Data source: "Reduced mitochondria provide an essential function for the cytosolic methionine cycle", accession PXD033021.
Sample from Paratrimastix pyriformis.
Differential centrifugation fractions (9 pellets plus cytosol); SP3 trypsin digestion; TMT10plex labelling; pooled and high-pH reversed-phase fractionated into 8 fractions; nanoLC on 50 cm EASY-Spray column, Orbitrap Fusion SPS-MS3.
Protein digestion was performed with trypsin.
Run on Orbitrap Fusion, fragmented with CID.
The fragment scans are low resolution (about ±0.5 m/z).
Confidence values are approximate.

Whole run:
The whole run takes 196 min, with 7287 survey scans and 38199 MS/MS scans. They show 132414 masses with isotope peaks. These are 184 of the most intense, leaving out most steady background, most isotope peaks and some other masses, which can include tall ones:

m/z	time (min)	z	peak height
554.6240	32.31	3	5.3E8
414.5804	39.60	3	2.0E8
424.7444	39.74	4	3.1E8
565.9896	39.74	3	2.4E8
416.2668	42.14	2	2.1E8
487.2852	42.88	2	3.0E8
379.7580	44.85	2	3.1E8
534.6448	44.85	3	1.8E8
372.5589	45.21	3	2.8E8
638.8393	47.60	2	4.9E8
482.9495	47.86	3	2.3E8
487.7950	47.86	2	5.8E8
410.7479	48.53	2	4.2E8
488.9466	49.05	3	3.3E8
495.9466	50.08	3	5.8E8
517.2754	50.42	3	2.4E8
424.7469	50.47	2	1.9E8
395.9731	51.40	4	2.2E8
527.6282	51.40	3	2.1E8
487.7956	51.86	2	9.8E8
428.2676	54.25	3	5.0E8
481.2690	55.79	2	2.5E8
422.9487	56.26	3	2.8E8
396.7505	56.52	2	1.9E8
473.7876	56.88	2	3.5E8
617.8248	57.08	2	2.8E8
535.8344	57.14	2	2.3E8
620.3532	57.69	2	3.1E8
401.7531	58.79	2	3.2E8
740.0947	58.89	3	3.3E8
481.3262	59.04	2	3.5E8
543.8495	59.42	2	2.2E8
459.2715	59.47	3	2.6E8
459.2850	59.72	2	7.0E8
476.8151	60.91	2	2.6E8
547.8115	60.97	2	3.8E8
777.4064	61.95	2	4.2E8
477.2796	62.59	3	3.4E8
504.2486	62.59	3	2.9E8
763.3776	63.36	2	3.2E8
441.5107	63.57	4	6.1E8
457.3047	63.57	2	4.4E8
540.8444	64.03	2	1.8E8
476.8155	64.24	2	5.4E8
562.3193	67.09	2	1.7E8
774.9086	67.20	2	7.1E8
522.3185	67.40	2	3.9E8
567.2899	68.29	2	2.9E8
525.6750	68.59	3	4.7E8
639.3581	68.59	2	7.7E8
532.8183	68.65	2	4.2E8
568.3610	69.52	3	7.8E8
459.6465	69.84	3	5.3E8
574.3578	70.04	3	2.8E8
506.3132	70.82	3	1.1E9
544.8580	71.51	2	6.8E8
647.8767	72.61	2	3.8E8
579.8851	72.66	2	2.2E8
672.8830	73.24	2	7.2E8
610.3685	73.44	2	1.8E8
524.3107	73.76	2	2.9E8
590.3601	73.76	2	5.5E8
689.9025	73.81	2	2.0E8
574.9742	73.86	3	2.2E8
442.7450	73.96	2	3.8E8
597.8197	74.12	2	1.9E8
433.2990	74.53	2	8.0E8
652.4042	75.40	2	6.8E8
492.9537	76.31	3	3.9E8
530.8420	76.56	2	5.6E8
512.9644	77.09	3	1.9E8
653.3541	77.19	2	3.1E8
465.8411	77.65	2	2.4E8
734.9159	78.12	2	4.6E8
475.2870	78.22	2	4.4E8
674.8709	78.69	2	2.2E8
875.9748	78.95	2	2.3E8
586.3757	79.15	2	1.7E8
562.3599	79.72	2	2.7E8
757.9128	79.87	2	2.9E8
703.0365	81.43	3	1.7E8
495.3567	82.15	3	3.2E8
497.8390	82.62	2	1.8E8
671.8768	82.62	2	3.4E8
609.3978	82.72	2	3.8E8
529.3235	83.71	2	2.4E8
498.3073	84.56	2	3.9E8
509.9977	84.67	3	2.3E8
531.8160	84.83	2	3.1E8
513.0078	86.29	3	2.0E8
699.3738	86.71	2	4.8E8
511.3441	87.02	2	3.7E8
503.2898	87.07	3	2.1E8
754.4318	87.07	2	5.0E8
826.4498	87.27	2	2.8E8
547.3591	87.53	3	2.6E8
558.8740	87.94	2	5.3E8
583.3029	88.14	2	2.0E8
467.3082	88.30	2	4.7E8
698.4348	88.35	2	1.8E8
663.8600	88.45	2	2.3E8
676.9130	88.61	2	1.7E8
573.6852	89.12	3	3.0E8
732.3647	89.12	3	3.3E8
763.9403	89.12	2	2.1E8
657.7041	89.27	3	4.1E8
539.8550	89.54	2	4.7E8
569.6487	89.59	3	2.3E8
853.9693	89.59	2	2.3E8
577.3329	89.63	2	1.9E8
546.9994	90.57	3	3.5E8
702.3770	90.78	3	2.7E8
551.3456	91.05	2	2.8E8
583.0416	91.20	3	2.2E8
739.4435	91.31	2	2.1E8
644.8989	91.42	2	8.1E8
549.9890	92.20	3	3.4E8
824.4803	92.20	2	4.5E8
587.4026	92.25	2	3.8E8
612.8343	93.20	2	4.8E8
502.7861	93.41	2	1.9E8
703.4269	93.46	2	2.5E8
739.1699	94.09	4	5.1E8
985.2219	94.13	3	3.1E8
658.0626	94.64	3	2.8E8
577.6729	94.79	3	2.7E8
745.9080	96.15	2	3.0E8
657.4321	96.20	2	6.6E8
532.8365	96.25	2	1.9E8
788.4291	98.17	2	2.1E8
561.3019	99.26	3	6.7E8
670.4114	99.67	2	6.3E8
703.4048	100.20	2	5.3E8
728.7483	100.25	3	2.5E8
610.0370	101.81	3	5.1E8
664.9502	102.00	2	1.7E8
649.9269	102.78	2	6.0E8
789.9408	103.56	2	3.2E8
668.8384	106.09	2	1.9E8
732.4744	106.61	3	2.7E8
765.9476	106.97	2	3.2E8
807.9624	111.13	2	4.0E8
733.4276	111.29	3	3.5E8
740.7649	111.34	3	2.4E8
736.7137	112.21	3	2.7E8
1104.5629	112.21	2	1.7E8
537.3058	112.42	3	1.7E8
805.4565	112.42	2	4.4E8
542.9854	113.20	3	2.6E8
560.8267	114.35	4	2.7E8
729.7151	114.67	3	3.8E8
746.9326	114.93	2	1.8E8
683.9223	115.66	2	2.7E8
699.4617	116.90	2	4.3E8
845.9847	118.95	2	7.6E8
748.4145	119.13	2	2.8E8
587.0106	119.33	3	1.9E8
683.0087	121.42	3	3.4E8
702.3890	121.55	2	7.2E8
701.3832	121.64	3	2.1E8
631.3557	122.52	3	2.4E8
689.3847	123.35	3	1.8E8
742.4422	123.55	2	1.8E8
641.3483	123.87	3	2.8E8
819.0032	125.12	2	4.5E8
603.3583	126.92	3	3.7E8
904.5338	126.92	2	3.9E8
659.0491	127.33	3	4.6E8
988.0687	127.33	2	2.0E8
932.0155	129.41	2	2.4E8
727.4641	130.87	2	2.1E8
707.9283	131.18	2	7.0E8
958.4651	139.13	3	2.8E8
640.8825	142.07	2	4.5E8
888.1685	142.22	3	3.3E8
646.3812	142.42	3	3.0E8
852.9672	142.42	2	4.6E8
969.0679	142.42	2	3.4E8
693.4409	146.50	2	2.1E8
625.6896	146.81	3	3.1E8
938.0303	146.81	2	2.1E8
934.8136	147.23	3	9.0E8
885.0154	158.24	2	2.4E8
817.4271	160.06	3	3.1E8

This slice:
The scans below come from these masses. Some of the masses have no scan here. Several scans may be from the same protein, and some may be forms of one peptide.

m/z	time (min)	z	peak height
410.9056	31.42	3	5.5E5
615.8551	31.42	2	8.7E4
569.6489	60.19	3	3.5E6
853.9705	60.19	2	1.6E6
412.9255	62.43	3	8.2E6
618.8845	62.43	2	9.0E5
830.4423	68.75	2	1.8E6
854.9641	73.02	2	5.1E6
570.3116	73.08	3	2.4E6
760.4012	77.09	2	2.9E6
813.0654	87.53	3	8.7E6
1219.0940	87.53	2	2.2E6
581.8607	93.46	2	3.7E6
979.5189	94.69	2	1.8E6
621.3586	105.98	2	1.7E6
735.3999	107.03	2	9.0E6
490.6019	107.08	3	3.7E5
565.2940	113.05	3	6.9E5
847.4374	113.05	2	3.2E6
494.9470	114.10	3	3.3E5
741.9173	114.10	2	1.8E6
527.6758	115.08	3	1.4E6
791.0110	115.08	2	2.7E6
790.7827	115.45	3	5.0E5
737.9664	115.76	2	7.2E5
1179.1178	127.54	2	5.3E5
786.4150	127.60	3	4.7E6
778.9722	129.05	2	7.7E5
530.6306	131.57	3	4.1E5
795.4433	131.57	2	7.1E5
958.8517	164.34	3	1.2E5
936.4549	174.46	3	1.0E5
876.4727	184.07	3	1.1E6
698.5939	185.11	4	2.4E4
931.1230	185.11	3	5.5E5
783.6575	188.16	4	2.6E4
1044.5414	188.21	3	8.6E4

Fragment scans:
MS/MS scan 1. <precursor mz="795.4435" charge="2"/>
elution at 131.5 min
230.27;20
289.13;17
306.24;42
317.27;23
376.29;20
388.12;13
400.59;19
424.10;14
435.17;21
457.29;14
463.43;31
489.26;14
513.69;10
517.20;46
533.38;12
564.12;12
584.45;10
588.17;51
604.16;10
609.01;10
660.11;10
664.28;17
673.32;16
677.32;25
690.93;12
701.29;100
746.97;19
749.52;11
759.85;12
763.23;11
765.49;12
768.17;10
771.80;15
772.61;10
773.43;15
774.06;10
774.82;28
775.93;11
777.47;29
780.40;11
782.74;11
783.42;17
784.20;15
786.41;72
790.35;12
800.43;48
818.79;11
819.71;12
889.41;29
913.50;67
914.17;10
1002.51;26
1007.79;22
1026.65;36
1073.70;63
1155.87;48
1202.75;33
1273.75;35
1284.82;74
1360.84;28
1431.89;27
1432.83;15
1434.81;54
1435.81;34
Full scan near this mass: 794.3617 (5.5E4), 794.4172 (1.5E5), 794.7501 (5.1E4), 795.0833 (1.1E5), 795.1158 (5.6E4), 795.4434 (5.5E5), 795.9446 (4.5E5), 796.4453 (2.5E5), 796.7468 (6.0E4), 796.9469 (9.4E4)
Peaks accounted for: 289.13 = a1 or y2-17; 306.24 = y2; 317.27 = b1; 388.12 = b2; 435.17 = y3; 489.26 = a3; 517.20 = b3; 564.12 = y4; 588.17 = b4; 673.32 = a5; 677.32 = y5; 701.29 = b5; 773.43 = y6-17; 786.41 = p-18^2; 790.35 = y6; 800.43 = b6; 889.41 = y7; 913.50 = b7; 1002.51 = y8; 1026.65 = b8; 1073.70 = y9; 1155.87 = b9; 1202.75 = y10; 1273.75 = y11; 1284.82 = b10
Match: (+229.16)-SAEALVLLEEMR
How sure: 99%
Other contenders: -
Source protein: 4-hydroxyphenylacetate decarboxylase-activating enzyme fusion protein (PAPYR_2001, A0ABQ8UUK9)

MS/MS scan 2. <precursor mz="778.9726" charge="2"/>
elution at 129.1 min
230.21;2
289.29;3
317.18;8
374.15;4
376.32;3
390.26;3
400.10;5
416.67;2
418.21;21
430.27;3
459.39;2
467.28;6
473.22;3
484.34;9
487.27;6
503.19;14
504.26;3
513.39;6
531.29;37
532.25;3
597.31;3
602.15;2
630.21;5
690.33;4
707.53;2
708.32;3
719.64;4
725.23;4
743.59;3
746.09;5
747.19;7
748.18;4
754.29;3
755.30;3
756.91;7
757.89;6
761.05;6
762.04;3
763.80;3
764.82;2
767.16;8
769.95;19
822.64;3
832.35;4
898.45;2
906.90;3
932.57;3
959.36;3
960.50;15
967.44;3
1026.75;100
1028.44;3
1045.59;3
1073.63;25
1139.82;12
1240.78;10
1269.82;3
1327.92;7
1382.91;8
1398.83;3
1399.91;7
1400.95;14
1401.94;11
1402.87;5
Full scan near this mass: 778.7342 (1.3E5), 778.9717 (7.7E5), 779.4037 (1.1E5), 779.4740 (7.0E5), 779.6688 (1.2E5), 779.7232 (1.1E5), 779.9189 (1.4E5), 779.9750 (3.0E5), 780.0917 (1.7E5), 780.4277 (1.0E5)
Peaks accounted for: 289.29 = a1; 317.18 = b1; 390.26 = a2; 418.21 = b2; 467.28 = y4-17; 484.34 = y4; 513.39 = b3-18; 531.29 = b3; 532.25 = b3 13C; 597.31 = y5; 769.95 = p-18^2; 832.35 = b6; 932.57 = a7; 960.50 = b7; 1026.75 = y9; 1045.59 = a8; 1073.63 = b8; 1139.82 = y10; 1240.78 = y11; 1269.82 = b10; 1382.91 = b11
Match: (+229.16)-STLPFGQLPVLR
How sure: 99%
Other contenders: -
Source protein: peptidylprolyl isomerase (PAPYR_7939, A0ABQ8UD62)

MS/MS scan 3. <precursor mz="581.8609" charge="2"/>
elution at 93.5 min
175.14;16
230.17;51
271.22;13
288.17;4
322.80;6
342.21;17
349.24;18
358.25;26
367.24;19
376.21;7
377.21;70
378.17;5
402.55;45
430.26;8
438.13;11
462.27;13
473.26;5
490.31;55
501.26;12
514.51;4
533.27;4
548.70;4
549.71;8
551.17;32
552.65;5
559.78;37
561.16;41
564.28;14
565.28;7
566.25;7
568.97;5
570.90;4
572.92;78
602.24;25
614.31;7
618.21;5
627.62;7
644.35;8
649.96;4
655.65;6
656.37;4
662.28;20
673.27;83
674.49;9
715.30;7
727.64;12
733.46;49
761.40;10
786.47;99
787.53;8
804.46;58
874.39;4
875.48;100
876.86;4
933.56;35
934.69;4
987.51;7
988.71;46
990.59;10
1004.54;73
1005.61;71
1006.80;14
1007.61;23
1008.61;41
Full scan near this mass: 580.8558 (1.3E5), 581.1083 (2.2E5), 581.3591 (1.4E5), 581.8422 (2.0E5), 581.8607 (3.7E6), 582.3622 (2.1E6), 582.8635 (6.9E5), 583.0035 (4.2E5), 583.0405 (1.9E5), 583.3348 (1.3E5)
Peaks accounted for: 175.14 = y1; 271.22 = y2-17; 288.17 = y2; 342.21 = y3-17; 349.24 = a1; 377.21 = b1; 378.17 = b1 13C; 430.26 = y4; 462.27 = a2; 473.26 = b2-17; 490.31 = b2; 501.26 = y5; 533.27 = a3; 572.92 = p-18^2; 602.24 = y6; 644.35 = b4-18; 656.37 = y7-17; 662.28 = b4; 673.27 = y7; 733.46 = b5; 786.47 = y8; 787.53 = y8 13C; 804.46 = b6; 875.48 = b7; 988.71 = b8
Match: (+229.16)-FIATAAALR
How sure: 99%
Other contenders: -
Source protein: Short chain dehydrogenase (PAPYR_3278, A0ABQ8UN79)

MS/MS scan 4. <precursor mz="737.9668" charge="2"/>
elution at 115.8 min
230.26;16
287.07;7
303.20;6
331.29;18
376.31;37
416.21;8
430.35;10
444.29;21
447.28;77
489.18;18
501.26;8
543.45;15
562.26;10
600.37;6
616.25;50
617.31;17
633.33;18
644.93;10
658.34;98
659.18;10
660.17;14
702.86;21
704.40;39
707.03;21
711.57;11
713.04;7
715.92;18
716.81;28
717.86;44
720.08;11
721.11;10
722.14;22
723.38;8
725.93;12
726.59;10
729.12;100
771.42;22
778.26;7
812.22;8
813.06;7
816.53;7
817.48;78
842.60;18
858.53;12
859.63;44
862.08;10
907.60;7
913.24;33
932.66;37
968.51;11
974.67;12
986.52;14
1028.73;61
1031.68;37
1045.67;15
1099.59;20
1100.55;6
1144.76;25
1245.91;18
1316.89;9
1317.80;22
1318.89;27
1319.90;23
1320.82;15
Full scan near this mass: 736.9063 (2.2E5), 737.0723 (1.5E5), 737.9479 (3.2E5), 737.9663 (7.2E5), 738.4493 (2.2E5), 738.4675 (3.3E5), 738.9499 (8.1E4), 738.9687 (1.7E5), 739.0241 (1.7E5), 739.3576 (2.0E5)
Peaks accounted for: 303.20 = a1; 331.29 = b1; 376.31 = y1; 416.21 = a2; 444.29 = b2; 489.18 = y2; 543.45 = b3; 600.37 = y3-17; 658.34 = b4; 659.18 = b4 13C; 704.40 = y4; 729.12 = p-18^2; 771.42 = b5; 817.48 = y5; 858.53 = b6; 932.66 = y6; 968.51 = b7-18; 986.52 = b7; 1031.68 = y7; 1099.59 = b8; 1100.55 = b8 13C; 1144.76 = y8
Match: (+229.16)-TIVDLSQLK(+229.16)
How sure: 99%
Other contenders: -
Source protein: Dynein assembly factor 3 (PAPYR_8006, A0ABQ8UBP4)

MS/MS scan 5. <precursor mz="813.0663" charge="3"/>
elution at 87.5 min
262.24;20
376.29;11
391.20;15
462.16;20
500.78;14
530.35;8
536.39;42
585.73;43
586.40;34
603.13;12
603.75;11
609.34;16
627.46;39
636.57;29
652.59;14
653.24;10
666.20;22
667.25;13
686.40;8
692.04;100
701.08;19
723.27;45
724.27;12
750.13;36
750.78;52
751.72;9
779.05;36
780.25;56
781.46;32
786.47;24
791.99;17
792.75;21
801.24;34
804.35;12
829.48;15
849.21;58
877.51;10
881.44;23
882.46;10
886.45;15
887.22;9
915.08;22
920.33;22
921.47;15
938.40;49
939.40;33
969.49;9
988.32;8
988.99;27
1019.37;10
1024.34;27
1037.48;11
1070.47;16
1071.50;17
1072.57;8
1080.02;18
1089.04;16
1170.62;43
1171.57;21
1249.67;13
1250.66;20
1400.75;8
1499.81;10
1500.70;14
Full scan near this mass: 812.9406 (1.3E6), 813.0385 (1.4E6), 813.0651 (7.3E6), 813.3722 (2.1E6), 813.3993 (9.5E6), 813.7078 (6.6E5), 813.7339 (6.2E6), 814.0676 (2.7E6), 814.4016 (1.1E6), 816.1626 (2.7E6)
Peaks accounted for: 262.24 = y2; 391.20 = y3; 462.16 = y4; 536.39 = b8^2; 585.73 = b9^2; 609.34 = y5; 666.20 = y6; 686.40 = b4; 692.04 = b11-18^2; 701.08 = b11^2; 723.27 = y7; 724.27 = y7 13C; 750.78 = b12^2; 779.05 = b13^2; 780.25 = y8; 829.48 = b14^2; 849.21 = b15-18^2; 877.51 = b16-18^2; 881.44 = y9; 882.46 = y9 13C; 886.45 = b16^2; 915.08 = b17^2; 920.33 = y10-18; 921.47 = y10-18 13C; 938.40 = y10; 939.40 = y10 13C; 988.32 = b18^2; 1024.34 = b19^2; 1037.48 = y11; 1071.50 = b8; 1072.57 = b8 13C; 1170.62 = b9; 1171.57 = b9 13C; 1400.75 = b11; 1499.81 = b12
Match: (+229.16)-QAQEAQDAVTEVGTGGGFAESR
How sure: 99%
Other contenders: -
Source protein: 4-hydroxyphenylacetate decarboxylase-activating enzyme fusion protein (PAPYR_2001, A0ABQ8UUK9)

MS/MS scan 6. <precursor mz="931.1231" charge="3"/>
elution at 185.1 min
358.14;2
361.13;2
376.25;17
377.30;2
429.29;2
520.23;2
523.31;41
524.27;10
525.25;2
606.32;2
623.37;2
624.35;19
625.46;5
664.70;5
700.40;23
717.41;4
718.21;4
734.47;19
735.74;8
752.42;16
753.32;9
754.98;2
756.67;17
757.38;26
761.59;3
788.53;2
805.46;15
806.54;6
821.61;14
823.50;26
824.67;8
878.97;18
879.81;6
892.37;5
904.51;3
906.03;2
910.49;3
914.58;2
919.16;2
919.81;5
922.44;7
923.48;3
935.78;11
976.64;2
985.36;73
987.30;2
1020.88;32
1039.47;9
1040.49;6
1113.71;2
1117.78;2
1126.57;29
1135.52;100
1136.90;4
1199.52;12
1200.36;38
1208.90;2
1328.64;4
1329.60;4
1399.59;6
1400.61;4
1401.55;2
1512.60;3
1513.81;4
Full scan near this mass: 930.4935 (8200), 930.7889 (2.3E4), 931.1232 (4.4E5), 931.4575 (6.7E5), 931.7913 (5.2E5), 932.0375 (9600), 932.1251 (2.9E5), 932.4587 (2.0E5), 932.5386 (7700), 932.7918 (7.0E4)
Peaks accounted for: 376.25 = y1; 377.30 = y1 13C; 520.23 = b7^2; 523.31 = y2; 524.27 = y2 13C; 624.35 = y3; 625.46 = y3 13C; 664.70 = b9^2; 700.40 = b10^2; 734.47 = y4-18; 752.42 = y4; 753.32 = y4 13C; 756.67 = b11^2; 805.46 = y5-18; 806.54 = y5-18 13C; 821.61 = b12^2; 823.50 = y5; 824.67 = y5 13C; 878.97 = b13^2; 892.37 = b6; 904.51 = y6-18; 922.44 = y6; 923.48 = y6 13C; 935.78 = b14^2; 985.36 = b15^2; 1020.88 = b16^2; 1039.47 = b7; 1040.49 = b7 13C; 1199.52 = b8 or b19-18^2; 1328.64 = b9; 1329.60 = b9 13C; 1399.59 = b10; 1400.61 = b10 13C; 1512.60 = b11
Match: (+229.16)-AGQC(+57.02)DMFC(+57.02)EAIEDLVAQTFK(+229.16)
How sure: 99%
Other contenders: -
Source protein: peptidylprolyl isomerase (PAPYR_7939, A0ABQ8UD62)

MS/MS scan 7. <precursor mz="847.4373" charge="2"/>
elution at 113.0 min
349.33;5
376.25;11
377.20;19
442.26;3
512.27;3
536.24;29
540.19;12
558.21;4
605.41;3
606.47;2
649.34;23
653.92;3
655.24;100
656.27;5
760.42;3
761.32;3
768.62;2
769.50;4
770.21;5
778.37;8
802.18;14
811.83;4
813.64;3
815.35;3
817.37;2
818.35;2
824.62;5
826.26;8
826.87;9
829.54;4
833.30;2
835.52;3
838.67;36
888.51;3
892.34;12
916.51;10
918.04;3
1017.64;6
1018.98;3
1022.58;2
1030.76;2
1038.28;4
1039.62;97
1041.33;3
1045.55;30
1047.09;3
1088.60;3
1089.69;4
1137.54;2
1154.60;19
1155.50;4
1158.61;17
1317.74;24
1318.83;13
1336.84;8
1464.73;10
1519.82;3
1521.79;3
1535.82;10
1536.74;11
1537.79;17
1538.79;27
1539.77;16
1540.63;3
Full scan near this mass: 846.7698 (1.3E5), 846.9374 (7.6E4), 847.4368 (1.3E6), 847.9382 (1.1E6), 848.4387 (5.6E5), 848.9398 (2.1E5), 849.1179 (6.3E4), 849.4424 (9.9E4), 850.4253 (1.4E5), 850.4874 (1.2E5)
Peaks accounted for: 349.33 = a1; 376.25 = y1; 377.20 = b1; 512.27 = a2; 536.24 = y2; 540.19 = b2; 649.34 = y3; 655.24 = b3; 656.27 = b3 13C; 760.42 = y4-18; 761.32 = y4-17; 778.37 = y4; 802.18 = b4; 838.67 = p-18^2; 888.51 = a5; 892.34 = y5; 916.51 = b5; 1022.58 = y6-17; 1039.62 = y6; 1045.55 = b6; 1137.54 = y7-17; 1154.60 = y7; 1155.50 = y7 13C; 1158.61 = b7; 1317.74 = y8; 1318.83 = y8 13C
Match: (+229.16)-FYDFNEIC(+57.02)K(+229.16)
How sure: 99%
Other contenders: -
Source protein: dynamin GTPase (PAPYR_3413, A0ABQ8UNK2)

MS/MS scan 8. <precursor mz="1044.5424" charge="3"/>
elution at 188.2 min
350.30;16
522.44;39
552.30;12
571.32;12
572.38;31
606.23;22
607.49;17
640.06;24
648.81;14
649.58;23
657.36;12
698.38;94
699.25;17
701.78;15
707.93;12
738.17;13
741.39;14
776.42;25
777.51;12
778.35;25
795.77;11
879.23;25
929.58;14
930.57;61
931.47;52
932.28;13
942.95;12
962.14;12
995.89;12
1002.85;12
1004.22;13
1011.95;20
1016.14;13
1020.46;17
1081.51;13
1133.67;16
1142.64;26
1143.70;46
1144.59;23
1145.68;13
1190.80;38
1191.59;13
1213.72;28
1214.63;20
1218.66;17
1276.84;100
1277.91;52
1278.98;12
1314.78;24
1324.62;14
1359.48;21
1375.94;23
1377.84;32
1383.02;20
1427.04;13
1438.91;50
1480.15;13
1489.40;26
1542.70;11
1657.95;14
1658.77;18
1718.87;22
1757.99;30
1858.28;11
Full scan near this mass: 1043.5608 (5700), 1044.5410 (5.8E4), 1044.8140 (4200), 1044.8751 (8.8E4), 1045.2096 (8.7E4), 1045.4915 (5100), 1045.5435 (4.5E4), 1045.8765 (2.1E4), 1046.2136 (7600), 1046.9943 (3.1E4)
Peaks accounted for: 522.44 = b7^2; 606.23 = y5; 738.17 = y14^2; 776.42 = y7; 777.51 = y7 13C; 795.77 = y15^2; 879.23 = b14^2; 930.57 = b6; 995.89 = y19^2; 1142.64 = b8; 1213.72 = b9; 1214.63 = b9 13C; 1276.84 = y12; 1277.91 = y12 13C; 1314.78 = b10; 1375.94 = y13; 1542.70 = b12; 1657.95 = b13; 1718.87 = y16
Match: (+229.16)-EANEEQIVATVEDVVSGLQDGLHVITH
How sure: 90%
Other contenders: -
Source protein: Dynein assembly factor 3 (PAPYR_8006, A0ABQ8UBP4)

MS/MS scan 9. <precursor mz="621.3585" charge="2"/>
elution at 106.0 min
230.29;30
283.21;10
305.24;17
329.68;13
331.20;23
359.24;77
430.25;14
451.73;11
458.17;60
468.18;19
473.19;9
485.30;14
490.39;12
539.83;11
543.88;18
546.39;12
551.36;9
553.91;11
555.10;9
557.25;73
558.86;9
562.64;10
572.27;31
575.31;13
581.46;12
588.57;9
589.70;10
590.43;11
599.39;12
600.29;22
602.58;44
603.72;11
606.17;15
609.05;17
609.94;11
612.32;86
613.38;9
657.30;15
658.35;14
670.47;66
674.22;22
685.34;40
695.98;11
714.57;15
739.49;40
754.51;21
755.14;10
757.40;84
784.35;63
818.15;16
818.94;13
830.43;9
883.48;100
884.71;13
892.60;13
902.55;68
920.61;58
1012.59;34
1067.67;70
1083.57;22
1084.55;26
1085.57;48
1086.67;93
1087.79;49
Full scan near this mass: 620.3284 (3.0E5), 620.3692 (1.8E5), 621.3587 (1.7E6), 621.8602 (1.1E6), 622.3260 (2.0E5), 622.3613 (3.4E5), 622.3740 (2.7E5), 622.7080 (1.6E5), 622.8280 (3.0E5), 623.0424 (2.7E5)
Peaks accounted for: 305.24 = y2-17; 331.20 = a1; 359.24 = b1; 430.25 = a2; 458.17 = b2; 468.18 = y3-17; 485.30 = y3; 557.25 = b3; 572.27 = y4; 612.32 = p-18^2; 670.47 = b4; 685.34 = y5; 739.49 = b5-18; 757.40 = b5; 784.35 = y6; 883.48 = y7; 902.55 = b6-18; 920.61 = b6; 1067.67 = b7
Match: (+229.16)-EVVLSYFR
How sure: 99%
Other contenders: -
Source protein: dynamin GTPase (PAPYR_3413, A0ABQ8UNK2)

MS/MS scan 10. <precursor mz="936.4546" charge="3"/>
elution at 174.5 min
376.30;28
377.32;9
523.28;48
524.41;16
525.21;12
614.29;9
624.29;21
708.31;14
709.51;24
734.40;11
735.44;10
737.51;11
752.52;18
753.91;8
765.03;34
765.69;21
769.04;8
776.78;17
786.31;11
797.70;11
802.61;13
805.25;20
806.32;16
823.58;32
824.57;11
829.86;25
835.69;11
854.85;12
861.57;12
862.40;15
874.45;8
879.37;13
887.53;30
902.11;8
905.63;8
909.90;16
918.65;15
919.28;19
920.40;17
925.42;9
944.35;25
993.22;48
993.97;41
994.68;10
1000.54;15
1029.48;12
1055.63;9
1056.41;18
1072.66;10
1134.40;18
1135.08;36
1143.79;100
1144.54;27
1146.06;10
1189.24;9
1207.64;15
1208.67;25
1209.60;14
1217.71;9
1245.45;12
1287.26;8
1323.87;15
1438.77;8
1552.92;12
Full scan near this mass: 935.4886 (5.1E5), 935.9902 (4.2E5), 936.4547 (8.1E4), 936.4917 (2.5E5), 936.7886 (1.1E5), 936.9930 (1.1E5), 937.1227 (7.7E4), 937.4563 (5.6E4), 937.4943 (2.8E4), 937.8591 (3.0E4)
Against scan 6, this peptide measures about 15.99 Da heavier. Recurring here: that scan's y1, y2, y3, y4 and y5. Shifted by that mass, divided by the ion's charge: scan 6's b7 to 1055.63, b10^2 to 708.31, b11^2 to 765.03, b15^2 to 993.22.
Peaks accounted for: 376.30 = y1; 377.32 = y1 13C; 523.28 = y2; 524.41 = y2 13C; 624.29 = y3; 708.31 = b10^2; 734.40 = y4-18; 752.52 = y4; 765.03 = b11^2; 823.58 = y5; 824.57 = y5 13C; 905.63 = y6-17; 993.22 = b15^2; 1055.63 = b7; 1207.64 = b19-18^2
Match: (+229.16)-AGQC(+57.02)DM(+15.99)FC(+57.02)EAIEDLVAQTFK(+229.16)
How sure: 90%
Other contenders: -
Source protein: peptidylprolyl isomerase (PAPYR_7939, A0ABQ8UD62)

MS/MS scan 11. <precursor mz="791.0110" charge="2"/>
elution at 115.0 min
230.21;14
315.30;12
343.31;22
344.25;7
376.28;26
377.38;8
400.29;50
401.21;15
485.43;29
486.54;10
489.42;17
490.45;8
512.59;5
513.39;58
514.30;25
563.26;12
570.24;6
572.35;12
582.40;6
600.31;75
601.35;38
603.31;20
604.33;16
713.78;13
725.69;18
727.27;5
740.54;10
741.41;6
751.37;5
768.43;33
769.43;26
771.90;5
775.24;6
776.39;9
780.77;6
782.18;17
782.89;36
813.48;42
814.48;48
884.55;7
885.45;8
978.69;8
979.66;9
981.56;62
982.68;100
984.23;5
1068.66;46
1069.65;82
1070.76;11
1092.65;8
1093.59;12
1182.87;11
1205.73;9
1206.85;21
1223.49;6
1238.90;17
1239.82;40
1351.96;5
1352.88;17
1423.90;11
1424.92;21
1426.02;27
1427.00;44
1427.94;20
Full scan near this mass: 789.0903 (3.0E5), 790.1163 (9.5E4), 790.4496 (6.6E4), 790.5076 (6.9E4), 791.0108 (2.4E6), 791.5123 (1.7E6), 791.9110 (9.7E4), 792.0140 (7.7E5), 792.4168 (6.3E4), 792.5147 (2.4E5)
Peaks accounted for: 315.30 = a1; 343.31 = b1; 376.28 = y1; 377.38 = y1 13C; 400.29 = b2; 401.21 = b2 13C; 485.43 = a3; 489.42 = y2; 513.39 = b3; 514.30 = b3 13C; 572.35 = a4; 582.40 = b4-18; 600.31 = b4; 601.35 = b4 13C; 603.31 = y3; 751.37 = b6-17; 768.43 = b6; 782.18 = p-18^2; 782.89 = p-17^2; 813.48 = y5; 884.55 = y6; 978.69 = b8; 981.56 = y7; 1068.66 = y8; 1092.65 = b9; 1205.73 = b10; 1238.90 = y10
Match: (+229.16)-LGISPAPINLK(+229.16)
How sure: 99%
Other contenders: -
Source protein: dynamin GTPase (PAPYR_3413, A0ABQ8UNK2)

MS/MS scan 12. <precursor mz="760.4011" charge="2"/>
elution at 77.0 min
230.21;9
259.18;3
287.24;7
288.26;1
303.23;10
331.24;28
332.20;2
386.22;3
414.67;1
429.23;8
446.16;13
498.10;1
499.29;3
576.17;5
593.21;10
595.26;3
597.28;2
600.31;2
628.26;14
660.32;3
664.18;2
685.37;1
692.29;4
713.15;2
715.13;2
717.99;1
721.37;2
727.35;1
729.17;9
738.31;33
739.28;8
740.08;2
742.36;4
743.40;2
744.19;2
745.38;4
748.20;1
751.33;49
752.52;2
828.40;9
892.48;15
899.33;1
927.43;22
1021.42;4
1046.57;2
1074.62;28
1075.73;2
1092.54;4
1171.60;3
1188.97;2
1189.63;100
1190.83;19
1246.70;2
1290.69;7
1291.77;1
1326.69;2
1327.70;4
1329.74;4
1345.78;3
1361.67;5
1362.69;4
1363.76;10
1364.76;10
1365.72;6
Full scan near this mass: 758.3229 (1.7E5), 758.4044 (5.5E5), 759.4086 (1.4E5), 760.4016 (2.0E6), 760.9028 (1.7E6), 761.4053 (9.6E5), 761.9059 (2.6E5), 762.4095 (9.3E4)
Peaks accounted for: 303.23 = a1; 331.24 = b1; 429.23 = y4-17; 446.16 = y4; 499.29 = b3; 576.17 = y5-17; 593.21 = y5; 595.26 = y11^2; 600.31 = a4; 628.26 = b4; 692.29 = y6; 745.38 = y7-18; 751.33 = p-18^2; 828.40 = b6; 892.48 = y8; 927.43 = b7; 1021.42 = y9; 1046.57 = a8; 1074.62 = b8; 1075.73 = b8 13C; 1092.54 = y10; 1171.60 = b9; 1189.63 = y11; 1190.83 = y11 13C; 1327.70 = b11-18; 1345.78 = b11
Match: (+229.16)-TPAEEAVFPSSR
How sure: 99%
Other contenders: -
Source protein: Glutamate--cysteine ligase (PAPYR_11496, A0ABQ8U3N8)

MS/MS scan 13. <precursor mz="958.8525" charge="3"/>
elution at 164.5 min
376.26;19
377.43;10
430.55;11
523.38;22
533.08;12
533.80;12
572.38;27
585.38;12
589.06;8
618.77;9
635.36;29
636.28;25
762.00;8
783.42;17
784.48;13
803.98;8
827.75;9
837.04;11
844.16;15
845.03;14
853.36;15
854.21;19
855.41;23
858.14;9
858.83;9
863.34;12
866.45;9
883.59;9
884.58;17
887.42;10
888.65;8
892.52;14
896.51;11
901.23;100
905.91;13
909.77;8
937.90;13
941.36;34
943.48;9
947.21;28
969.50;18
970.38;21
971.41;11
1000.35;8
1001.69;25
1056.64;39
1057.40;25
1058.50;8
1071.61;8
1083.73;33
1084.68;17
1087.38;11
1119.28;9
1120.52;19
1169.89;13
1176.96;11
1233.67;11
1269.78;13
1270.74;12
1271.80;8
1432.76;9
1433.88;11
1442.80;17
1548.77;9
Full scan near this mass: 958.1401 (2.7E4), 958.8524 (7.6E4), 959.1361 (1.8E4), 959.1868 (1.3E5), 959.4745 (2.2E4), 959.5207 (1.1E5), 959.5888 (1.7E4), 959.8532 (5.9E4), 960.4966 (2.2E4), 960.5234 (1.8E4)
Peaks accounted for: 376.26 = y1; 523.38 = y2; 572.38 = b3; 585.38 = y8^2; 783.42 = y4; 853.36 = b13^2; 866.45 = b6-17; 883.59 = b6; 896.51 = y13^2; 901.23 = b14-18^2; 969.50 = y6; 970.38 = b7; 971.41 = b7 13C; 1056.64 = y7; 1083.73 = b8; 1084.68 = b8 13C; 1120.52 = b18^2; 1176.96 = b19^2; 1269.78 = b9; 1432.76 = b10; 1442.80 = y11
Match: (+229.16)-TIQPTLSIWYDGTLSDAFLM(+15.99)K(+229.16)
How sure: 99%
Other contenders: -
Source protein: 4-hydroxyphenylacetate decarboxylase-activating enzyme fusion protein (PAPYR_2001, A0ABQ8UUK9)

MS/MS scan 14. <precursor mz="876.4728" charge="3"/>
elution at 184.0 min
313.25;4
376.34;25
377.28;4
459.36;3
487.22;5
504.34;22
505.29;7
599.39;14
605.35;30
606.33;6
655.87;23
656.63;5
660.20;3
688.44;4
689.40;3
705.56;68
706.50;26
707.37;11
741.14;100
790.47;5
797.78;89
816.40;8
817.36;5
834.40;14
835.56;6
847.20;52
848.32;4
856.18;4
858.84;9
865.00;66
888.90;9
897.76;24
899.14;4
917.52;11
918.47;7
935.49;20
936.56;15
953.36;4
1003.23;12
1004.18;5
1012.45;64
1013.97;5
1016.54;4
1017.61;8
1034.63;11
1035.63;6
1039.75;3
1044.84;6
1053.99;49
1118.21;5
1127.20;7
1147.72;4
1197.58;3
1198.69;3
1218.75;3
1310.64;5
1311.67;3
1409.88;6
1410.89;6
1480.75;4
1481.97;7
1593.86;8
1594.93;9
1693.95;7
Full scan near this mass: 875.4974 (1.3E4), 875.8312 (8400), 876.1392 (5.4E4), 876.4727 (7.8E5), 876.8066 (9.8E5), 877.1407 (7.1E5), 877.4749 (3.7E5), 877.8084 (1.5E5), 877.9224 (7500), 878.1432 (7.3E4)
Peaks accounted for: 376.34 = y1; 377.28 = y1 13C; 487.22 = y2-17; 504.34 = y2; 505.29 = y2 13C; 599.39 = b8^2; 605.35 = y3; 606.33 = y3 13C; 655.87 = b9^2; 688.44 = y4-18; 705.56 = b10^2; 741.14 = b11^2; 790.47 = b5; 797.78 = b12^2; 816.40 = y5-18; 817.36 = y5-18 13C; 834.40 = y5; 835.56 = y5 13C; 847.20 = b13^2; 888.90 = b14-18^2 or b14-17^2; 897.76 = b14^2; 917.52 = y6-18; 935.49 = y6; 936.56 = y6 13C; 953.36 = b6; 1003.23 = b16-18^2; 1012.45 = b16^2; 1016.54 = y7-18; 1017.61 = y7-17 or y16-18^2; 1034.63 = y7; 1035.63 = y7 13C; 1053.99 = b17-18^2; 1147.72 = y8; 1197.58 = b8; 1218.75 = y9; 1310.64 = b9; 1311.67 = b9 13C; 1480.75 = b11; 1593.86 = b12; 1594.93 = b12 13C
Match: (+229.16)-C(+57.02)VSDVYDELVAIVTQTTQK(+229.16)
How sure: 99%
Other contenders: -
Source protein: dynamin GTPase (PAPYR_3413, A0ABQ8UNK2)

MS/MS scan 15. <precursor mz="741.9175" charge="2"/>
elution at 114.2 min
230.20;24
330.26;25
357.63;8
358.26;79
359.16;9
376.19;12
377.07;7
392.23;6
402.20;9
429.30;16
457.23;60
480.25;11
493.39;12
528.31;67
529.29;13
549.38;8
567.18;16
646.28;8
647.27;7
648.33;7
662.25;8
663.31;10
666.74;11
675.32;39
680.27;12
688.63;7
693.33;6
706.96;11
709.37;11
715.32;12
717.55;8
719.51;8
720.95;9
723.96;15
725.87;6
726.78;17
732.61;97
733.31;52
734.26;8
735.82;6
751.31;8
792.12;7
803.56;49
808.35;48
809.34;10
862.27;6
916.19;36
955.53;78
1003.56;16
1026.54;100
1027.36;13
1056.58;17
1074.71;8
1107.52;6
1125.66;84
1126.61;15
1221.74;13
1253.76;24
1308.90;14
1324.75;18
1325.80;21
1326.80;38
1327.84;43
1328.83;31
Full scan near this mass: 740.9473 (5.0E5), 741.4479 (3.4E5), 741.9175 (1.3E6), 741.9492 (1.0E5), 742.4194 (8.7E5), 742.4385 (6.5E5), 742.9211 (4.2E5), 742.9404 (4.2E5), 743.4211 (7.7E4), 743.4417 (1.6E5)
Peaks accounted for: 330.26 = a1; 358.26 = b1; 359.16 = b1 13C; 376.19 = y7^2; 392.23 = y3-17; 429.30 = a2; 457.23 = b2; 480.25 = y4; 528.31 = b3; 529.29 = b3 13C; 549.38 = y5-18; 567.18 = y5; 662.25 = y6-18; 663.31 = y6-17; 675.32 = b4; 680.27 = y6; 715.32 = b5-17; 733.31 = p-18^2; 751.31 = y7; 803.56 = b6; 808.35 = y8; 809.34 = y8 13C; 955.53 = y9; 1003.56 = b8; 1026.54 = y10; 1027.36 = y10 13C; 1056.58 = b9-18; 1074.71 = b9; 1107.52 = y11-18; 1125.66 = y11; 1126.61 = y11 13C; 1221.74 = b10; 1308.90 = b11
Match: (+229.16)-QVAFGALSAFSR
How sure: 99%
Other contenders: -
Source protein: dynamin GTPase (PAPYR_3413, A0ABQ8UNK2)

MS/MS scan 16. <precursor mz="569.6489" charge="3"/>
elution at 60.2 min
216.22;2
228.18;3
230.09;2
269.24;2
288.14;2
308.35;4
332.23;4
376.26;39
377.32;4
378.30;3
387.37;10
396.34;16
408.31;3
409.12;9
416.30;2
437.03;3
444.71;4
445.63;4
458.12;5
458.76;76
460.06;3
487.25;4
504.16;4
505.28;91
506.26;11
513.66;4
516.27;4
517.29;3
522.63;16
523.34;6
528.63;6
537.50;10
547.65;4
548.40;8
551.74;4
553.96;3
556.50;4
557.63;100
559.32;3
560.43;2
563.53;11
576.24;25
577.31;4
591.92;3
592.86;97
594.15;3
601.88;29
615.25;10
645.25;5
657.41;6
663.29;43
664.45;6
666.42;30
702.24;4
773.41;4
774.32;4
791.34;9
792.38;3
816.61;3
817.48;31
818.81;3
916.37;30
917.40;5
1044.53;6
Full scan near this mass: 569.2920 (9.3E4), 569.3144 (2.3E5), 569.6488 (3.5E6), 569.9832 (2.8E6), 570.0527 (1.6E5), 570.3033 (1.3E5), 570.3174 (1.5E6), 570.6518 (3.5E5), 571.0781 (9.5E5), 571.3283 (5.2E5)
Peaks accounted for: 376.26 = y1; 377.32 = y1 13C; 396.34 = y5^2; 409.12 = b6^2; 445.63 = y6^2; 458.76 = b7^2; 487.25 = y2-18; 505.28 = y2; 506.26 = y2 13C; 516.27 = b3; 522.63 = b8^2; 563.53 = p-18^3; 576.24 = y3; 577.31 = y3 13C; 592.86 = b10-18^2; 601.88 = b10^2; 615.25 = b4; 645.25 = y4-18; 663.29 = y4; 664.45 = y4 13C; 666.42 = b11^2; 702.24 = b5; 773.41 = y5-18; 774.32 = y5-17; 791.34 = y5; 792.38 = y5 13C; 817.48 = b6; 916.37 = b7; 917.40 = b7 13C; 1044.53 = b8
Match: (+229.16)-ATNVSDVQSAEK(+229.16)
How sure: 99%
Other contenders: -
Source protein: 4-hydroxyphenylacetate decarboxylase-activating enzyme fusion protein (PAPYR_2001, A0ABQ8UUK9)

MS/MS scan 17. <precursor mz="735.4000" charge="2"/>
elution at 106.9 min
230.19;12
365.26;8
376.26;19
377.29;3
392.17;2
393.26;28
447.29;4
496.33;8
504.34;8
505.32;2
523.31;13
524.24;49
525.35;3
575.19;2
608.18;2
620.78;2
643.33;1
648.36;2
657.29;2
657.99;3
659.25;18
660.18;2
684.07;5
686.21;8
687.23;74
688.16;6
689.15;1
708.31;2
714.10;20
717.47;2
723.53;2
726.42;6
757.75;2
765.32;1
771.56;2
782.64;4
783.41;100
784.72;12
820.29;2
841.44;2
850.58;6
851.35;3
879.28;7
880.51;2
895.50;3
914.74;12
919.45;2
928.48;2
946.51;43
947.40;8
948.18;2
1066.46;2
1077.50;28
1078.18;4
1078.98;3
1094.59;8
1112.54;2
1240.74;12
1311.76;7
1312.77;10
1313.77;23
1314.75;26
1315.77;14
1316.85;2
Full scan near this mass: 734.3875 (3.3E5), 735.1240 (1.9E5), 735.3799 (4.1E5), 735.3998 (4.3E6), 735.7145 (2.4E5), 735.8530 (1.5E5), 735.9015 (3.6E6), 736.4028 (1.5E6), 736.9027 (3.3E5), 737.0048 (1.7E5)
Peaks accounted for: 365.26 = a1; 376.26 = y1; 377.29 = y1 13C; 392.17 = y4^2; 393.26 = b1; 496.33 = a2; 523.31 = y2; 524.24 = b2; 525.35 = b2 13C; 659.25 = a3; 687.23 = b3; 688.16 = b3 13C; 726.42 = p-18^2; 783.41 = y4; 919.45 = a5; 946.51 = y5; 947.40 = b5; 1066.46 = a6; 1077.50 = y6; 1094.59 = b6
Match: (+229.16)-YMYPYFK(+229.16)
How sure: 99%
Other contenders: -
Source protein: 4-hydroxyphenylacetate decarboxylase-activating enzyme fusion protein (PAPYR_2001, A0ABQ8UUK9)

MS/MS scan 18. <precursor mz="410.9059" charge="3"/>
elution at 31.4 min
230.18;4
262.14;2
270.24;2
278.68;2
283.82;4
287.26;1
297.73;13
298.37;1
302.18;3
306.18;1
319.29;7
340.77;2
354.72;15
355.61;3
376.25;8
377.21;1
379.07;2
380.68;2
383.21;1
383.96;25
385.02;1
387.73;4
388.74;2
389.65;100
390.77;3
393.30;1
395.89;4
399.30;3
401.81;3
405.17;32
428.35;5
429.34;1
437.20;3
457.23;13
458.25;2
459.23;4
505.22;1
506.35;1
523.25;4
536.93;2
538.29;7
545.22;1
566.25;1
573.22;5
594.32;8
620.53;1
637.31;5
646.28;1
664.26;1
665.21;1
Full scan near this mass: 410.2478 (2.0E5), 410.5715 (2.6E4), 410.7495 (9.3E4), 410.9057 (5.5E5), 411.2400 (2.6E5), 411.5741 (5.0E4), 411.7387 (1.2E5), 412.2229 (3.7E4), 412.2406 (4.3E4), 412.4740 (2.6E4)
Peaks accounted for: 297.73 = b4^2; 354.72 = b5^2; 376.25 = y1; 377.21 = y1 13C; 387.73 = y4^2; 405.17 = p-18^3; 428.35 = b6^2; 457.23 = b3; 458.25 = b3 13C; 523.25 = y2; 594.32 = b4; 637.31 = y3
Match: (+229.16)-GGLHNM(+15.99)K(+229.16)
How sure: 99%
Other contenders: -
Source protein: 4-hydroxyphenylacetate decarboxylase-activating enzyme fusion protein (PAPYR_2001, A0ABQ8UUK9)

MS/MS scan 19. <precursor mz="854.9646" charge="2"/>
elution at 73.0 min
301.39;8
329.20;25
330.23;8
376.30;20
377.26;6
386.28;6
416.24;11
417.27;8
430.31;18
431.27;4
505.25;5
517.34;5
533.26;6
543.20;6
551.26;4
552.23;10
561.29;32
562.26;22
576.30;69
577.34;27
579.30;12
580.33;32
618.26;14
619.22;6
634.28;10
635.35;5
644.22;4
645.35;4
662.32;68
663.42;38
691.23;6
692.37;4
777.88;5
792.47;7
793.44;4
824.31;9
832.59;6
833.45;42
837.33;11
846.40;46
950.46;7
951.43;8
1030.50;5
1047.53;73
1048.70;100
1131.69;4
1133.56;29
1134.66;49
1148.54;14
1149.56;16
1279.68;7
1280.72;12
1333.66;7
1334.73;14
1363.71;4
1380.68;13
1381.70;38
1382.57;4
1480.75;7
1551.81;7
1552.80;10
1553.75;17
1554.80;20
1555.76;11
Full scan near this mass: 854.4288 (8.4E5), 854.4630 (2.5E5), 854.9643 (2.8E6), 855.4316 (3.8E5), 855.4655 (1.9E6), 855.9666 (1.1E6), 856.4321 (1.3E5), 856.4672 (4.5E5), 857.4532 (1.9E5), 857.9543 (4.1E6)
Peaks accounted for: 329.20 = b1; 376.30 = y1; 377.26 = y1 13C; 430.31 = b2; 431.27 = b2 13C; 505.25 = y2; 533.26 = a3; 543.20 = b3-18; 561.29 = b3; 576.30 = y3; 577.34 = y3 13C; 634.28 = a4; 644.22 = b4-18; 662.32 = b4; 663.42 = b4 13C; 792.47 = y5; 793.44 = y5 13C; 846.40 = p-18^2; 950.46 = y7; 1030.50 = y8-17; 1047.53 = y8; 1131.69 = y9-17; 1133.56 = b9; 1148.54 = y9; 1279.68 = y10; 1333.66 = b11; 1363.71 = y11-17; 1380.68 = y11
Match: (+229.16)-VTMTPGTTDAEK(+229.16)
How sure: 99%
Other contenders: -
Source protein: peptidylprolyl isomerase (PAPYR_7939, A0ABQ8UD62)

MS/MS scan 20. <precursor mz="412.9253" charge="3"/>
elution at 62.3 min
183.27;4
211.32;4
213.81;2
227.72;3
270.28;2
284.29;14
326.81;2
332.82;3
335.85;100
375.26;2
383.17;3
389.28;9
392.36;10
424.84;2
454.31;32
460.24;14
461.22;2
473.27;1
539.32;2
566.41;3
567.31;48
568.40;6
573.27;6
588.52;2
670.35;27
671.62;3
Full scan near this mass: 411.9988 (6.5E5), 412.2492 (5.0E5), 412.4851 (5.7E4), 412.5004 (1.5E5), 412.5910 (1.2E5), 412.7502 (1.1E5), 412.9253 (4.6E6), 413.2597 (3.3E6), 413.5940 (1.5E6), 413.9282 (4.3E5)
Peaks accounted for: 227.72 = b2^2; 270.28 = y2-18; 284.29 = b3^2; 332.82 = b4^2; 335.85 = y6^2; 389.28 = y3 or b5^2; 392.36 = y7^2; 454.31 = b2; 460.24 = y4; 461.22 = y4 13C; 567.31 = b3; 568.40 = b3 13C; 573.27 = y5; 670.35 = y6
Match: (+229.16)-SHLPLATIR
How sure: 99%
Other contenders: -
Source protein: 4-hydroxyphenylacetate decarboxylase-activating enzyme fusion protein (PAPYR_2001, A0ABQ8UUK9)

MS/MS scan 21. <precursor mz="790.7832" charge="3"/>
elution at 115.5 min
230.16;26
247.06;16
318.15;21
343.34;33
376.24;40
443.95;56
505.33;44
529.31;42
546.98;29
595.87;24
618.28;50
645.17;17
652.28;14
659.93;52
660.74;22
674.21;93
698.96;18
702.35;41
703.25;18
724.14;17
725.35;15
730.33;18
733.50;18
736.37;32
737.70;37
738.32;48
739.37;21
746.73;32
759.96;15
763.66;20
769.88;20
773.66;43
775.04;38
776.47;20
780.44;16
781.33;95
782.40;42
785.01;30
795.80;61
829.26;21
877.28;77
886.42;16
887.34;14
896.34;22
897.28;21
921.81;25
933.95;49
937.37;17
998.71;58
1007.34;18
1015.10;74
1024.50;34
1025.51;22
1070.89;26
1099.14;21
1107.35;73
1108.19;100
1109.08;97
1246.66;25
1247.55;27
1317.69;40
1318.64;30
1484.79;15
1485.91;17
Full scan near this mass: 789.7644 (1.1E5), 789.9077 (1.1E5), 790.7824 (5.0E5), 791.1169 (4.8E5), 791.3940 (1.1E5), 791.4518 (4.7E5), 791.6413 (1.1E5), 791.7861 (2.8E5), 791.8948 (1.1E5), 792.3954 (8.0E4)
Peaks accounted for: 343.34 = b1; 376.24 = y1; 443.95 = b3^2; 505.33 = y2; 529.31 = b2; 618.28 = y3; 674.21 = b7^2; 702.35 = b8^2; 738.32 = b9^2; 781.33 = y4; 782.40 = y4 13C; 785.01 = p-18^3; 795.80 = b10^2; 877.28 = b11^2; 886.42 = b3; 896.34 = y5; 921.81 = y12^2; 933.95 = b12^2; 1024.50 = y7; 1025.51 = y7 13C; 1484.79 = y11
Match: (+229.16)-LWK(+229.16)PSFEGADYIEK(+229.16)
How sure: 99%
Other contenders: -
Source protein: 4-hydroxyphenylacetate decarboxylase-activating enzyme fusion protein (PAPYR_2001, A0ABQ8UUK9)

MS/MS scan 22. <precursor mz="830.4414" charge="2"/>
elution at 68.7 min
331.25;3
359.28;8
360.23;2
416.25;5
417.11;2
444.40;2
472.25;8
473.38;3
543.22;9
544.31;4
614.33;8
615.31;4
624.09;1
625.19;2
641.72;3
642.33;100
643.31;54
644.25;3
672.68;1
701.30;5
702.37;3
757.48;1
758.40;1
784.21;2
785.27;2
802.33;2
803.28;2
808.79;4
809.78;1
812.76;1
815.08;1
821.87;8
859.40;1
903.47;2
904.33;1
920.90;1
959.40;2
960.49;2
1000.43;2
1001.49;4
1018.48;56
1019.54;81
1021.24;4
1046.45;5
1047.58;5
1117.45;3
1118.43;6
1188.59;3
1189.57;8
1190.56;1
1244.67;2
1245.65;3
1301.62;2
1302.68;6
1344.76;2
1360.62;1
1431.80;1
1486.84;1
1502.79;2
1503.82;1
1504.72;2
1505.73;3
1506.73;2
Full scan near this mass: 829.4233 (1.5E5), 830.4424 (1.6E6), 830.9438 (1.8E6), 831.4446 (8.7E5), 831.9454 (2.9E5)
Peaks accounted for: 331.25 = a1; 359.28 = b1; 360.23 = b1 13C; 416.25 = y4; 472.25 = b2; 473.38 = b2 13C; 543.22 = b3; 544.31 = b3 13C; 614.33 = b4; 615.31 = b4 13C; 625.19 = y6-17; 642.33 = y6; 643.31 = y6 13C; 701.30 = b5; 903.47 = b7; 1000.43 = b8-18; 1001.49 = b8-17; 1018.48 = b8; 1046.45 = y10; 1117.45 = y11; 1188.59 = y12
Match: (+229.16)-EIAASTTDPEVAAR
How sure: 99%
Other contenders: -
Source protein: 4-hydroxyphenylacetate decarboxylase-activating enzyme fusion protein (PAPYR_2001, A0ABQ8UUK9)

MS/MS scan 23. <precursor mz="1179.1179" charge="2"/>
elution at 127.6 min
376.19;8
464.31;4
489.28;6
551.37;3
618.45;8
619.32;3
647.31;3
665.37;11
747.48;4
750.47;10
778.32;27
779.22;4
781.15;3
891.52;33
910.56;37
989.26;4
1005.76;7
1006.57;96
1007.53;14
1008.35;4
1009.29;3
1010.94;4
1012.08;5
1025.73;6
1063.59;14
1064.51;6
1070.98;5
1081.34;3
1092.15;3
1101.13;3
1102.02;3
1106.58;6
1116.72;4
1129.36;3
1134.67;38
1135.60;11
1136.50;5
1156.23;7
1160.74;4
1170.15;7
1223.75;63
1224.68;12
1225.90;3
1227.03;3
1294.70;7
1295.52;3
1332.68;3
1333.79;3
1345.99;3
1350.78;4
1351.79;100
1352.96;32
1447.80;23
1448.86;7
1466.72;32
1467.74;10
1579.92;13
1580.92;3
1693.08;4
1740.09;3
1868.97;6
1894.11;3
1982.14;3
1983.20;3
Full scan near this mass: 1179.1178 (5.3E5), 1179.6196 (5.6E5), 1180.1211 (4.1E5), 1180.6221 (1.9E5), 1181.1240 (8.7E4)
Peaks accounted for: 376.19 = y1; 464.31 = b2; 489.28 = y2; 551.37 = b3; 618.45 = y3; 619.32 = y3 13C; 647.31 = b4-18; 665.37 = b4; 747.48 = y4; 750.47 = a5; 778.32 = b5; 779.22 = b5 13C; 891.52 = b6; 910.56 = y5; 1006.57 = b7; 1012.08 = y16-18^2; 1025.73 = y6; 1063.59 = b8; 1064.51 = b8 13C; 1106.58 = a9; 1116.72 = b9-18; 1134.67 = b9; 1135.60 = b9 13C; 1170.15 = p-18^2; 1223.75 = y8; 1224.68 = y8 13C; 1294.70 = y9; 1295.52 = y9 13C; 1332.68 = b11; 1351.79 = y10; 1352.96 = y10 13C; 1447.80 = b12; 1466.72 = y11; 1467.74 = y11 13C; 1579.92 = y12; 1580.92 = y12 13C; 1868.97 = b15; 1894.11 = y15; 1982.14 = b16; 1983.20 = b16 13C
Match: (+229.16)-SFSNLIDGAPTDYEEIK(+229.16)
How sure: 99%
Other contenders: -
Source protein: dynamin GTPase (PAPYR_3413, A0ABQ8UNK2)

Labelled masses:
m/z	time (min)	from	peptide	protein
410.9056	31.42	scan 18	(+229.16)-GGLHNM(+15.99)K(+229.16)	4-hydroxyphenylacetate decarboxylase-activating enzyme fusion protein (A0ABQ8UUK9)
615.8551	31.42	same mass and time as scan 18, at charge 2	(+229.16)-GGLHNM(+15.99)K(+229.16)	4-hydroxyphenylacetate decarboxylase-activating enzyme fusion protein (A0ABQ8UUK9)
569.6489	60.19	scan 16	(+229.16)-ATNVSDVQSAEK(+229.16)	4-hydroxyphenylacetate decarboxylase-activating enzyme fusion protein (A0ABQ8UUK9)
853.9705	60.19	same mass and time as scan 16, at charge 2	(+229.16)-ATNVSDVQSAEK(+229.16)	4-hydroxyphenylacetate decarboxylase-activating enzyme fusion protein (A0ABQ8UUK9)
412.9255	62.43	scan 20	(+229.16)-SHLPLATIR	4-hydroxyphenylacetate decarboxylase-activating enzyme fusion protein (A0ABQ8UUK9)
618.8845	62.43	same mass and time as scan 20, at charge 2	(+229.16)-SHLPLATIR	4-hydroxyphenylacetate decarboxylase-activating enzyme fusion protein (A0ABQ8UUK9)
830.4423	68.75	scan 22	(+229.16)-EIAASTTDPEVAAR	4-hydroxyphenylacetate decarboxylase-activating enzyme fusion protein (A0ABQ8UUK9)
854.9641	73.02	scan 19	(+229.16)-VTMTPGTTDAEK(+229.16)	peptidylprolyl isomerase (A0ABQ8UD62)
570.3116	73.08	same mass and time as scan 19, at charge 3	(+229.16)-VTMTPGTTDAEK(+229.16)	peptidylprolyl isomerase (A0ABQ8UD62)
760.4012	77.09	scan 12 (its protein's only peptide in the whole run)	(+229.16)-TPAEEAVFPSSR	Glutamate--cysteine ligase (A0ABQ8U3N8) (rests on one peptide)
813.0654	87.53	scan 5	(+229.16)-QAQEAQDAVTEVGTGGGFAESR	4-hydroxyphenylacetate decarboxylase-activating enzyme fusion protein (A0ABQ8UUK9)
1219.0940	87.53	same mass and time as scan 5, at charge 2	(+229.16)-QAQEAQDAVTEVGTGGGFAESR	4-hydroxyphenylacetate decarboxylase-activating enzyme fusion protein (A0ABQ8UUK9)
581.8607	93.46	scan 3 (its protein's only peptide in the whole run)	(+229.16)-FIATAAALR	Short chain dehydrogenase (A0ABQ8UN79) (rests on one peptide)
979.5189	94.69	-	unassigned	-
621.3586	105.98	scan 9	(+229.16)-EVVLSYFR	dynamin GTPase (A0ABQ8UNK2)
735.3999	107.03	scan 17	(+229.16)-YMYPYFK(+229.16)	4-hydroxyphenylacetate decarboxylase-activating enzyme fusion protein (A0ABQ8UUK9)
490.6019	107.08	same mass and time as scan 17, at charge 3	(+229.16)-YMYPYFK(+229.16)	4-hydroxyphenylacetate decarboxylase-activating enzyme fusion protein (A0ABQ8UUK9)
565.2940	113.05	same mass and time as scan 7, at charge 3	(+229.16)-FYDFNEIC(+57.02)K(+229.16)	dynamin GTPase (A0ABQ8UNK2)
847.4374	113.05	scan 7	(+229.16)-FYDFNEIC(+57.02)K(+229.16)	dynamin GTPase (A0ABQ8UNK2)
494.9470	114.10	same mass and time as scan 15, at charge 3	(+229.16)-QVAFGALSAFSR	dynamin GTPase (A0ABQ8UNK2)
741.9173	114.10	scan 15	(+229.16)-QVAFGALSAFSR	dynamin GTPase (A0ABQ8UNK2)
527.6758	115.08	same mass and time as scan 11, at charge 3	(+229.16)-LGISPAPINLK(+229.16)	dynamin GTPase (A0ABQ8UNK2)
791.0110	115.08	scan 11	(+229.16)-LGISPAPINLK(+229.16)	dynamin GTPase (A0ABQ8UNK2)
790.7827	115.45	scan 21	(+229.16)-LWK(+229.16)PSFEGADYIEK(+229.16)	4-hydroxyphenylacetate decarboxylase-activating enzyme fusion protein (A0ABQ8UUK9)
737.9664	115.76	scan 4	(+229.16)-TIVDLSQLK(+229.16)	Dynein assembly factor 3 (A0ABQ8UBP4)
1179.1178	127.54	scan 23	(+229.16)-SFSNLIDGAPTDYEEIK(+229.16)	dynamin GTPase (A0ABQ8UNK2)
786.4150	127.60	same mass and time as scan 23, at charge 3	(+229.16)-SFSNLIDGAPTDYEEIK(+229.16)	dynamin GTPase (A0ABQ8UNK2)
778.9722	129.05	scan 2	(+229.16)-STLPFGQLPVLR	peptidylprolyl isomerase (A0ABQ8UD62)
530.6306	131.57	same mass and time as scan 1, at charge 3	(+229.16)-SAEALVLLEEMR	4-hydroxyphenylacetate decarboxylase-activating enzyme fusion protein (A0ABQ8UUK9)
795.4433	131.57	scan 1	(+229.16)-SAEALVLLEEMR	4-hydroxyphenylacetate decarboxylase-activating enzyme fusion protein (A0ABQ8UUK9)
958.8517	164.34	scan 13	(+229.16)-TIQPTLSIWYDGTLSDAFLM(+15.99)K(+229.16)	4-hydroxyphenylacetate decarboxylase-activating enzyme fusion protein (A0ABQ8UUK9)
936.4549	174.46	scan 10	(+229.16)-AGQC(+57.02)DM(+15.99)FC(+57.02)EAIEDLVAQTFK(+229.16)	peptidylprolyl isomerase (A0ABQ8UD62)
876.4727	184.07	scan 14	(+229.16)-C(+57.02)VSDVYDELVAIVTQTTQK(+229.16)	dynamin GTPase (A0ABQ8UNK2)
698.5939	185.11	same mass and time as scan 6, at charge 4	(+229.16)-AGQC(+57.02)DMFC(+57.02)EAIEDLVAQTFK(+229.16)	peptidylprolyl isomerase (A0ABQ8UD62)
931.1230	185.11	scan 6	(+229.16)-AGQC(+57.02)DMFC(+57.02)EAIEDLVAQTFK(+229.16)	peptidylprolyl isomerase (A0ABQ8UD62)
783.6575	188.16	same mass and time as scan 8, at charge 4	(+229.16)-EANEEQIVATVEDVVSGLQDGLHVITH	Dynein assembly factor 3 (A0ABQ8UBP4)
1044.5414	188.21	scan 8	(+229.16)-EANEEQIVATVEDVVSGLQDGLHVITH	Dynein assembly factor 3 (A0ABQ8UBP4)

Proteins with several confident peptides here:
- Scans 1, 5, 13, 16, 17, 18, 20, 21 and 22: 9 peptides of 4-hydroxyphenylacetate decarboxylase-activating enzyme fusion protein (PAPYR_2001, A0ABQ8UUK9). These scans cover residues 83-104, 148-161, 205-216, 243-256, 306-312, 322-333, 388-408, 436-444 and 714-720 of its 1169 residues.
- Scans 2, 6, 10 and 19: 3 peptides of peptidylprolyl isomerase (PAPYR_7939, A0ABQ8UD62). These scans cover residues 47-58 and 88-119 of its 753 residues.
- Scans 4 and 8: 2 peptides of Dynein assembly factor 3 (PAPYR_8006, A0ABQ8UBP4). These scans cover residues 148-156 and 763-789 of its 789 residues.
- Scans 7, 9, 11, 14, 15 and 23: 6 peptides of dynamin GTPase (PAPYR_3413, A0ABQ8UNK2). These scans cover residues 156-164, 178-188, 388-416, 525-543 and 747-754 of its 834 residues.